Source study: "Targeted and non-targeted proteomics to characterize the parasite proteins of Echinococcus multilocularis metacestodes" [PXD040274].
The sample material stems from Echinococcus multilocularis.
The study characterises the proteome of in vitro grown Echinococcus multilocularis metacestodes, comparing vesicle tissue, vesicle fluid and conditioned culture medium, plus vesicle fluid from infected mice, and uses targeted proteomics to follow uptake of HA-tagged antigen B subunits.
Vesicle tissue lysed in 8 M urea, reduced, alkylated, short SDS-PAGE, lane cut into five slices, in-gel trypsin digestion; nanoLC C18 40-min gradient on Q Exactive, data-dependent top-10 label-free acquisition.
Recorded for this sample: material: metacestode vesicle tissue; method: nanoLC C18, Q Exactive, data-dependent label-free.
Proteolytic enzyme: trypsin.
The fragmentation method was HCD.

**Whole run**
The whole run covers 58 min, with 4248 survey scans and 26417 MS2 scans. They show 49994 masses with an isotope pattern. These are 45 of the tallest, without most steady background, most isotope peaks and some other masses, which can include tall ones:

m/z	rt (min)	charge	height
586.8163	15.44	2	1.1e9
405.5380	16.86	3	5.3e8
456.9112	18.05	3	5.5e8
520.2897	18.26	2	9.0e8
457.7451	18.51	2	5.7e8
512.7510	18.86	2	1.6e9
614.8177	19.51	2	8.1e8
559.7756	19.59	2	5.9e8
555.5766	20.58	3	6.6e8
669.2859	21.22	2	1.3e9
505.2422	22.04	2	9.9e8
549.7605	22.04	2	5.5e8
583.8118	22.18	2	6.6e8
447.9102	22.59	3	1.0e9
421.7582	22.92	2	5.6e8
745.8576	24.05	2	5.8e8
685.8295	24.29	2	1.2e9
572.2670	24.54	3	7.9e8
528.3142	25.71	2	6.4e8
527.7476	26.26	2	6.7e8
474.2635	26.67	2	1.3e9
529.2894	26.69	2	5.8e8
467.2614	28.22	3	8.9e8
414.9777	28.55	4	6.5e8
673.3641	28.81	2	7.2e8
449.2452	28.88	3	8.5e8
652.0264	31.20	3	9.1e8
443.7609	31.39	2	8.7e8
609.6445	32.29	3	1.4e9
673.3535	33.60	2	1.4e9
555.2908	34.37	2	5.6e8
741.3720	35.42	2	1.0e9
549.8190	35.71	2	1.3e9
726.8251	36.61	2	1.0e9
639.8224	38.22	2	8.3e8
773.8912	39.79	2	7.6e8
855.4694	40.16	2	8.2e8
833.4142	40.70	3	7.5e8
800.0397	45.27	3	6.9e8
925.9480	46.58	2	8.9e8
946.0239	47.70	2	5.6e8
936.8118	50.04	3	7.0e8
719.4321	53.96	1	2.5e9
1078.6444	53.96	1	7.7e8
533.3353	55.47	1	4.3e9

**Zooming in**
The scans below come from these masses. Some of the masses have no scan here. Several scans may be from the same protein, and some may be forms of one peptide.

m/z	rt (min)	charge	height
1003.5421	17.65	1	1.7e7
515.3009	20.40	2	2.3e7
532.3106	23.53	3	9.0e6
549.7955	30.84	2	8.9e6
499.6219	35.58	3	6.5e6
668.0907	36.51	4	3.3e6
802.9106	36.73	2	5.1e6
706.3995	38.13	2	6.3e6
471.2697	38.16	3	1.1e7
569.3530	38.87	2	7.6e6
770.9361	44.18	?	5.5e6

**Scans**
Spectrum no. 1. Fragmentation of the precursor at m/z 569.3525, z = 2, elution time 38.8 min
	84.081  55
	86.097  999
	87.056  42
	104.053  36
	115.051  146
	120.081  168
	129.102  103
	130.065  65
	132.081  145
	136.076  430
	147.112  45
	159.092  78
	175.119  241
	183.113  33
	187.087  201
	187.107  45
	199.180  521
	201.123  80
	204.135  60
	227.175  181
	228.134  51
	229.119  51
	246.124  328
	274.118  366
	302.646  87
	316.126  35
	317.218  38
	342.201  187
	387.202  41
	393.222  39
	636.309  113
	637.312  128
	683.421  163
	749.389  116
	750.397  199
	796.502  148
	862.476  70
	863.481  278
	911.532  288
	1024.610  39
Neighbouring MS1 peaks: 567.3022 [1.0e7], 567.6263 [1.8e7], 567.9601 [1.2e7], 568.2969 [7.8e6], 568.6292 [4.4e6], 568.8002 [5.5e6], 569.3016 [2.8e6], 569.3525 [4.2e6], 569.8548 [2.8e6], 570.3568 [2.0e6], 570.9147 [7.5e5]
Sequence: LLDLNPALLR 0.99
Ions assigned:
	84.081  55 "?"
	86.097  999 "imm L/I"
	87.056  42 "imm N"
	104.053  36 "?"
	115.051  146 "?"
	120.081  168 "?"
	129.102  103 "?"
	130.065  65 "?"
	132.081  145 "?"
	136.076  430 "?"
	147.112  45 "?"
	159.092  78 "?"
	175.119  241 "y1"
	183.113  33 "?"
	187.087  201 "?"
	187.107  45 "?"
	199.180  521 "a2"
	201.123  80 "int LD-CO"
	204.135  60 "?"
	227.175  181 "b2"
	228.134  51 "int LN"
	229.119  51 "int LD"
	246.124  328 "?"
	274.118  366 "?"
	302.646  87 "?"
	316.126  35 "?"
	317.218  38 "?"
	342.201  187 "b3"
	387.202  41 "?"
	393.222  39 "?"
	636.309  113 "?"
	637.312  128 "?"
	683.421  163 "y6"
	749.389  116 "?"
	750.397  199 "?"
	796.502  148 "y7"
	862.476  70 "?"
	863.481  278 "?"
	911.532  288 "y8"
	1024.610  39 "y9"

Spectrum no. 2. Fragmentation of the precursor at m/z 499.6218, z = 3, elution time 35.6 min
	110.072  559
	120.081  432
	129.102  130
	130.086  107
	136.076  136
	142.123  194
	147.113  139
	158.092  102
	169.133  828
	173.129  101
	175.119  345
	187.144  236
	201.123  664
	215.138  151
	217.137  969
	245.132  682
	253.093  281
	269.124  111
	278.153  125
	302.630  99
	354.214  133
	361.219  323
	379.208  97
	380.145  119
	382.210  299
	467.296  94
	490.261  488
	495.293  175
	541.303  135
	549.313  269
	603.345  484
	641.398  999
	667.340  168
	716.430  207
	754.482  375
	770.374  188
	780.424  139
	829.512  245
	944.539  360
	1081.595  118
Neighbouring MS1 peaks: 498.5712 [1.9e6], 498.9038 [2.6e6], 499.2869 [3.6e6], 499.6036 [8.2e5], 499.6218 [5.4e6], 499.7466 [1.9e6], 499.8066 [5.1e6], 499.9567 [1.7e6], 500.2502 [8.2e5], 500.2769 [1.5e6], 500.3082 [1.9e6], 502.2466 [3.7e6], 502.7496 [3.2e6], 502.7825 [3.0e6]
Sequence: LTTVHDLLLESVR via the M+1 peak 0.99
Ions assigned:
	110.072  559 "imm H"
	120.081  432 "?"
	129.102  130 "?"
	130.086  107 "?"
	136.076  136 "?"
	142.123  194 "?"
	147.113  139 "?"
	158.092  102 "y1-NH3"
	169.133  828 "?"
	173.129  101 "?"
	175.119  345 "y1"
	187.144  236 "a2"
	201.123  664 "?"
	215.138  151 "b2"
	217.137  969 "?"
	245.132  682 "?"
	253.093  281 "?"
	269.124  111 "?"
	278.153  125 "?"
	302.630  99 "?"
	354.214  133 "?"
	361.219  323 "y3"
	379.208  97 "?"
	380.145  119 "?"
	382.210  299 "?"
	467.296  94 "?"
	490.261  488 "y4"
	495.293  175 "?"
	541.303  135 "y9²⁺"
	549.313  269 "?"
	603.345  484 "y5"
	641.398  999 "?"
	667.340  168 "b6"
	716.430  207 "y6"
	754.482  375 "?"
	770.374  188 "?"
	780.424  139 "b7"
	829.512  245 "y7"
	944.539  360 "y8"
	1081.595  118 "y9"

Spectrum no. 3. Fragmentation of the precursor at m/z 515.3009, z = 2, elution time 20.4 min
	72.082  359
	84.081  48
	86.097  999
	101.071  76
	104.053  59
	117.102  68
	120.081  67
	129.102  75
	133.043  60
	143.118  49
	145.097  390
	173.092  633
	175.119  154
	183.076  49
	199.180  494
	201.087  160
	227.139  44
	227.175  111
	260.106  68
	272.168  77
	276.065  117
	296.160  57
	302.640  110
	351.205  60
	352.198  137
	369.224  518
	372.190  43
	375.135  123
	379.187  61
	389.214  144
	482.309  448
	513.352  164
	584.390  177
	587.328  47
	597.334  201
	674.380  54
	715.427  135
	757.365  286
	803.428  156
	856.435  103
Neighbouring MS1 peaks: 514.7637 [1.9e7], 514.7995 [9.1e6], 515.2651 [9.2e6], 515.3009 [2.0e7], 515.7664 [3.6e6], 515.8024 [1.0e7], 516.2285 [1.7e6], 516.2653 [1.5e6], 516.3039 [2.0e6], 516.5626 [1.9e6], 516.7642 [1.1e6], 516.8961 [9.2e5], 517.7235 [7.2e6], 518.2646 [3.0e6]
Sequence: LIETAINQK 0.90
Ions assigned:
	72.082  359 "?"
	84.081  48 "imm K-NH3"
	86.097  999 "imm L/I"
	101.071  76 "imm Q"
	104.053  59 "?"
	117.102  68 "?"
	120.081  67 "?"
	129.102  75 "y1-H2O"
	133.043  60 "?"
	143.118  49 "?"
	145.097  390 "?"
	173.092  633 "?"
	175.119  154 "?"
	183.076  49 "?"
	199.180  494 "a2"
	201.087  160 "?"
	227.139  44 "?"
	227.175  111 "b2"
	260.106  68 "?"
	272.168  77 "?"
	276.065  117 "?"
	296.160  57 "?"
	302.640  110 "?"
	351.205  60 "?"
	352.198  137 "?"
	369.224  518 "?"
	372.190  43 "y3-NH3"
	375.135  123 "?"
	379.187  61 "?"
	389.214  144 "y3"
	482.309  448 "?"
	513.352  164 "?"
	584.390  177 "?"
	587.328  47 "?"
	597.334  201 "?"
	674.380  54 "y6"
	715.427  135 "?"
	757.365  286 "?"
	803.428  156 "y7"
	856.435  103 "?"
Likely co-fragmented peptide: TAVC[Carbamidomethyl]DIPPR, charge 2, m/z 514.76; its peaks: b2 173.092, y1 175.119, y3 369.224, y4 482.309, y5 597.334, y6 757.365, y7 856.435

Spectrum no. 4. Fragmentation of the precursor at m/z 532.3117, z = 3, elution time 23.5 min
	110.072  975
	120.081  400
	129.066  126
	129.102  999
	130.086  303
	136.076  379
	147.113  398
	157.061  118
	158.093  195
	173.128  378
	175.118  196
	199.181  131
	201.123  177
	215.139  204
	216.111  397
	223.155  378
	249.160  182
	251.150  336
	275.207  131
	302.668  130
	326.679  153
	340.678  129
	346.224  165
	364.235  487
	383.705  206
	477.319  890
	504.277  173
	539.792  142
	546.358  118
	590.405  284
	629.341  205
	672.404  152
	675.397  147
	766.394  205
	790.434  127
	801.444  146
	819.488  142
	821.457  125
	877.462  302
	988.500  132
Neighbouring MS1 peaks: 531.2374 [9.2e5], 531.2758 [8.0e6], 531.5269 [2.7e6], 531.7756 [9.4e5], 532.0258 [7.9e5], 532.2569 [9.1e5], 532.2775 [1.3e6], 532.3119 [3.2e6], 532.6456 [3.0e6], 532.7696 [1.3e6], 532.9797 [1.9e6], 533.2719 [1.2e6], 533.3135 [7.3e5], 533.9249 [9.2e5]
Sequence: HIILIQSDEGTLKK 0.99
Ions assigned:
	110.072  975 "imm H"
	120.081  400 "?"
	129.066  126 "?"
	129.102  999 "y1-H2O"
	130.086  303 "y1-NH3"
	136.076  379 "?"
	147.113  398 "y1"
	157.061  118 "?"
	158.093  195 "?"
	173.128  378 "?"
	175.118  196 "?"
	199.181  131 "?"
	201.123  177 "?"
	215.139  204 "int TL"
	216.111  397 "?"
	223.155  378 "a2"
	249.160  182 "?"
	251.150  336 "b2"
	275.207  131 "y2"
	302.668  130 "?"
	326.679  153 "?"
	340.678  129 "?"
	346.224  165 "b3-H2O"
	364.235  487 "b3"
	383.705  206 "?"
	477.319  890 "b4"
	504.277  173 "?"
	539.792  142 "?"
	546.358  118 "y5"
	590.405  284 "b5"
	629.341  205 "?"
	672.404  152 "?"
	675.397  147 "y6"
	766.394  205 "?"
	790.434  127 "y7"
	801.444  146 "?"
	819.488  142 "?"
	821.457  125 "?"
	877.462  302 "y8"
	988.500  132 "y9-NH3"

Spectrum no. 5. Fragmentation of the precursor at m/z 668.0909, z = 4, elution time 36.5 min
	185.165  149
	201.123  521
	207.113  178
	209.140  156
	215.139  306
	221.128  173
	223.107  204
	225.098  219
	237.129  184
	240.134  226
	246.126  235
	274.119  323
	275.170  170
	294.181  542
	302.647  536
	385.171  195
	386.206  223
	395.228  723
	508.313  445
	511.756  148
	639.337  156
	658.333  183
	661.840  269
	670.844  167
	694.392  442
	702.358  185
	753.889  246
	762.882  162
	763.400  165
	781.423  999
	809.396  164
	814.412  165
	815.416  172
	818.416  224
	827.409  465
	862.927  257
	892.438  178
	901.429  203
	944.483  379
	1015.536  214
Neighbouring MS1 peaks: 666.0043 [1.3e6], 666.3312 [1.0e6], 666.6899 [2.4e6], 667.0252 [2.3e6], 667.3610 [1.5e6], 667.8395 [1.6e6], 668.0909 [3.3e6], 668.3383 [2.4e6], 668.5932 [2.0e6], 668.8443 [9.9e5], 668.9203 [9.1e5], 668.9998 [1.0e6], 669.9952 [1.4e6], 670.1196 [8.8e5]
Sequence: LSGQKPFLGSHSTPSEAYSWITFK via the M+1 peak 0.90
Ions assigned:
	185.165  149 "?"
	201.123  521 "b2"
	207.113  178 "?"
	209.140  156 "?"
	215.139  306 "int IT"
	221.128  173 "?"
	223.107  204 "?"
	225.098  219 "int SH"
	237.129  184 "?"
	240.134  226 "b3-H2O"
	246.126  235 "int SW-CO"
	274.119  323 "int SW"
	275.170  170 "?"
	294.181  542 "y2"
	302.647  536 "?"
	385.171  195 "int PSEA"
	386.206  223 "b4"
	395.228  723 "y3"
	508.313  445 "y4"
	511.756  148 "?"
	639.337  156 "?"
	658.333  183 "?"
	661.840  269 "b13-H2O²⁺"
	670.844  167 "b13²⁺"
	694.392  442 "y5"
	702.358  185 "?"
	753.889  246 "b15-H2O²⁺"
	762.882  162 "b15²⁺"
	763.400  165 "y6-H2O"
	781.423  999 "y6"
	809.396  164 "?"
	814.412  165 "?"
	815.416  172 "?"
	818.416  224 "b16-H2O²⁺"
	827.409  465 "b16²⁺"
	862.927  257 "b17²⁺"
	892.438  178 "?"
	901.429  203 "?"
	944.483  379 "y7"
	1015.536  214 "y8"

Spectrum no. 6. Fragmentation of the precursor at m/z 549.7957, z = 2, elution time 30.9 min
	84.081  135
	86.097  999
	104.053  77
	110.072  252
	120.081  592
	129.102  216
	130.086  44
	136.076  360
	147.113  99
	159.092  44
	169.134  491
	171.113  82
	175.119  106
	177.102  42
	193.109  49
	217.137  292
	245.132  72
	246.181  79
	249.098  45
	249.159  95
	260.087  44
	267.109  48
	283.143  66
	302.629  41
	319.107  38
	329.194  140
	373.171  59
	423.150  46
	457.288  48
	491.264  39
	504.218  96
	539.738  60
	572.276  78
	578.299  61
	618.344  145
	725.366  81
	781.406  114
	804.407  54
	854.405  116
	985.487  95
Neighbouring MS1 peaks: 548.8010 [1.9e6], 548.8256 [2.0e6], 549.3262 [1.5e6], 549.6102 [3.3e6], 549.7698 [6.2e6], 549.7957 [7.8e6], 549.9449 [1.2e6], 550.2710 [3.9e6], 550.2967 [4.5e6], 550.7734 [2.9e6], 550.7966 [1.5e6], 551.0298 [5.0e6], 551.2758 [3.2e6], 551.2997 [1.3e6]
Sequence: IGFYSGDIVK 0.99
Ions assigned:
	84.081  135 "imm K-NH3"
	86.097  999 "imm L/I"
	104.053  77 "?"
	110.072  252 "?"
	120.081  592 "imm F"
	129.102  216 "y1-H2O"
	130.086  44 "y1-NH3"
	136.076  360 "imm Y"
	147.113  99 "y1"
	159.092  44 "?"
	169.134  491 "?"
	171.113  82 "b2"
	175.119  106 "?"
	177.102  42 "?"
	193.109  49 "?"
	217.137  292 "?"
	245.132  72 "?"
	246.181  79 "y2"
	249.098  45 "?"
	249.159  95 "?"
	260.087  44 "int SGD"
	267.109  48 "?"
	283.143  66 "?"
	302.629  41 "?"
	319.107  38 "?"
	329.194  140 "?"
	373.171  59 "int SGDI"
	423.150  46 "int YSGD"
	457.288  48 "?"
	491.264  39 "?"
	504.218  96 "?"
	539.738  60 "?"
	572.276  78 "?"
	578.299  61 "?"
	618.344  145 "y6"
	725.366  81 "?"
	781.406  114 "y7"
	804.407  54 "?"
	854.405  116 "?"
	985.487  95 "y9"
Likely co-fragmented peptide: LMEFSC[Carbamidomethyl]ALK, charge 2, m/z 549.77; its peaks: b2 245.132, y4 491.264, y5 578.299, y6 725.366, y7 854.405

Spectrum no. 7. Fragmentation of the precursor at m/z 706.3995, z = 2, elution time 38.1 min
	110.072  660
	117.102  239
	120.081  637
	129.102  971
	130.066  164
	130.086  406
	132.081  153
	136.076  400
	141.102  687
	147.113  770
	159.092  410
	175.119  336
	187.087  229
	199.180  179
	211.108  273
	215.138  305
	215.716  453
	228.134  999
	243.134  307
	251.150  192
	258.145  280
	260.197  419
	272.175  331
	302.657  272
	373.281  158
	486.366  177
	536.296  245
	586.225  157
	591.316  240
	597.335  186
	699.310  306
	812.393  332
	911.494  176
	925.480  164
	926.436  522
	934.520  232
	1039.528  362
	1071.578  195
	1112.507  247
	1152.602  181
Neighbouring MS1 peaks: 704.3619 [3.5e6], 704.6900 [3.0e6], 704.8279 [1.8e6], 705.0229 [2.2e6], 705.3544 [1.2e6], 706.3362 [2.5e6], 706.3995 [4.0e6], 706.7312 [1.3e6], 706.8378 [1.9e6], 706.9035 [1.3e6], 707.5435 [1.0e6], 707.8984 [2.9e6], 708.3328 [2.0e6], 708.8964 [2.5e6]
Sequence: VQIHDFADILIK 0.99
Ions assigned:
	110.072  660 "imm H"
	117.102  239 "?"
	120.081  637 "imm F"
	129.102  971 "y1-H2O"
	130.066  164 "?"
	130.086  406 "y1-NH3"
	132.081  153 "?"
	136.076  400 "?"
	141.102  687 "?"
	147.113  770 "y1"
	159.092  410 "?"
	175.119  336 "?"
	187.087  229 "?"
	199.180  179 "?"
	211.108  273 "b2-NH3"
	215.138  305 "?"
	215.716  453 "?"
	228.134  999 "b2"
	243.134  307 "?"
	251.150  192 "int IH"
	258.145  280 "?"
	260.197  419 "y2"
	272.175  331 "?"
	302.657  272 "?"
	373.281  158 "y3"
	486.366  177 "y4"
	536.296  245 "y9²⁺"
	586.225  157 "?"
	591.316  240 "?"
	597.335  186 "?"
	699.310  306 "?"
	812.393  332 "?"
	911.494  176 "?"
	925.480  164 "?"
	926.436  522 "b8"
	934.520  232 "y8"
	1039.528  362 "b9"
	1071.578  195 "y9"
	1112.507  247 "?"
	1152.602  181 "b10"

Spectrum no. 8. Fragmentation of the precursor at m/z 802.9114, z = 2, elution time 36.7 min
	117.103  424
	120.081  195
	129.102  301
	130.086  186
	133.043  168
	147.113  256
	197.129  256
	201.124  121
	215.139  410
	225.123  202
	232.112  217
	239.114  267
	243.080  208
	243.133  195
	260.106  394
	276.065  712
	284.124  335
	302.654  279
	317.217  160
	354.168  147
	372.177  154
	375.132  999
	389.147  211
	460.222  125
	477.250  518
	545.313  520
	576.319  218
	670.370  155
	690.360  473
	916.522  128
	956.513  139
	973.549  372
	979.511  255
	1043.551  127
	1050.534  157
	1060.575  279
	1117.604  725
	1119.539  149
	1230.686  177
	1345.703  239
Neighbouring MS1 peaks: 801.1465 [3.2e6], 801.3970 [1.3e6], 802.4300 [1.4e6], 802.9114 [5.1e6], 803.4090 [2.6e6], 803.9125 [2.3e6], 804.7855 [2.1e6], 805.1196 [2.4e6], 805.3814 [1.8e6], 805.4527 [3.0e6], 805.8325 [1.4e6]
Sequence: VC[Carbamidomethyl]DLGSGLINVC[Carbamidomethyl]GLK 0.99
Ions assigned:
	117.103  424 "?"
	120.081  195 "?"
	129.102  301 "y1-H2O"
	130.086  186 "y1-NH3"
	133.043  168 "imm C(cam)"
	147.113  256 "y1"
	197.129  256 "?"
	201.124  121 "?"
	215.139  410 "?"
	225.123  202 "?"
	232.112  217 "a2"
	239.114  267 "?"
	243.080  208 "?"
	243.133  195 "?"
	260.106  394 "b2"
	276.065  712 "int C[Carbamidomethyl]D"
	284.124  335 "?"
	302.654  279 "?"
	317.217  160 "y3"
	354.168  147 "?"
	372.177  154 "?"
	375.132  999 "b3"
	389.147  211 "int C[Carbamidomethyl]DL"
	460.222  125 "y4-NH3"
	477.250  518 "y4"
	545.313  520 "?"
	576.319  218 "y5"
	670.370  155 "?"
	690.360  473 "y6"
	916.522  128 "y8"
	956.513  139 "y9-NH3"
	973.549  372 "y9"
	979.511  255 "?"
	1043.551  127 "y10-NH3"
	1050.534  157 "?"
	1060.575  279 "y10"
	1117.604  725 "y11"
	1119.539  149 "?"
	1230.686  177 "y12"
	1345.703  239 "y13"

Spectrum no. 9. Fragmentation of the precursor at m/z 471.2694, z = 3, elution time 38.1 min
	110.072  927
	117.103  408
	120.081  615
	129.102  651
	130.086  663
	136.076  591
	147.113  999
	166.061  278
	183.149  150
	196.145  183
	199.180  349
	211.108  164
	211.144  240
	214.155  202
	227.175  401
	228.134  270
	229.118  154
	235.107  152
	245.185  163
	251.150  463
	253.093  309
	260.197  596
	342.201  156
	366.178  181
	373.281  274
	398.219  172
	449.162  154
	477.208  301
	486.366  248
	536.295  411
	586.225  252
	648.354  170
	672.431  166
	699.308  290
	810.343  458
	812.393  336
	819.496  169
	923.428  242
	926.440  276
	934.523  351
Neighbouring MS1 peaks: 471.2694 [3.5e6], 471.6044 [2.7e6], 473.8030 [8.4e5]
Same neutral mass as scan 7, in a different charge state and at about the same time. Recurring here: that scan's b2, b8, y1, y2, y3, y4, y8 and y9²⁺.
Sequence: VQIHDFADILIK 0.99
Ions assigned:
	110.072  927 "imm H"
	117.103  408 "?"
	120.081  615 "imm F"
	129.102  651 "y1-H2O"
	130.086  663 "y1-NH3"
	136.076  591 "?"
	147.113  999 "y1"
	166.061  278 "?"
	183.149  150 "?"
	196.145  183 "?"
	199.180  349 "int IL-CO"
	211.108  164 "b2-NH3"
	211.144  240 "?"
	214.155  202 "?"
	227.175  401 "int IL"
	228.134  270 "b2"
	229.118  154 "int DI"
	235.107  152 "?"
	245.185  163 "?"
	251.150  463 "int IH"
	253.093  309 "int HD"
	260.197  596 "y2"
	342.201  156 "int DIL"
	366.178  181 "int IHD"
	373.281  274 "y3"
	398.219  172 "?"
	449.162  154 "?"
	477.208  301 "?"
	486.366  248 "y4"
	536.295  411 "y9²⁺"
	586.225  252 "?"
	648.354  170 "y11-NH3²⁺"
	672.431  166 "y6"
	699.308  290 "?"
	810.343  458 "?"
	812.393  336 "?"
	819.496  169 "y7"
	923.428  242 "?"
	926.440  276 "b8"
	934.523  351 "y8"

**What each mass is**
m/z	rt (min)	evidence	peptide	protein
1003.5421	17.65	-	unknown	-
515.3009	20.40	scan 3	LIETAINQK	long-chain-fatty-acid--CoA ligase (A0A068Y8I0)
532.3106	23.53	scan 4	HIILIQSDEGTLKK	long-chain-fatty-acid--CoA ligase (A0A068Y8I0)
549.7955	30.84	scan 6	IGFYSGDIVK	long-chain-fatty-acid--CoA ligase (A0A068Y8I0)
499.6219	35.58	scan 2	LTTVHDLLLESVR via the M+1 peak	long-chain-fatty-acid--CoA ligase (A0A068Y8I0)
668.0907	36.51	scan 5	LSGQKPFLGSHSTPSEAYSWITFK via the M+1 peak	long-chain-fatty-acid--CoA ligase (A0A068Y8I0)
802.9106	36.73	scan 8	VC[Carbamidomethyl]DLGSGLINVC[Carbamidomethyl]GLK	long-chain-fatty-acid--CoA ligase (A0A068Y8I0)
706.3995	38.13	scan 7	VQIHDFADILIK	long-chain-fatty-acid--CoA ligase (A0A068Y8I0)
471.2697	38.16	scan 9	VQIHDFADILIK	long-chain-fatty-acid--CoA ligase (A0A068Y8I0)
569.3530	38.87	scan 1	LLDLNPALLR	long-chain-fatty-acid--CoA ligase (A0A068Y8I0)
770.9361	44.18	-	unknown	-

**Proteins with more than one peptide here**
- Scans 1, 2, 3, 4, 5, 6, 7, 8 and 9: 8 peptides of long-chain-fatty-acid--CoA ligase (EmuJ_000708900, A0A068Y8I0). These scans cover residues 109-145, 151-165, 232-255, 264-275, 361-370 and 410-418 of its 755 residues.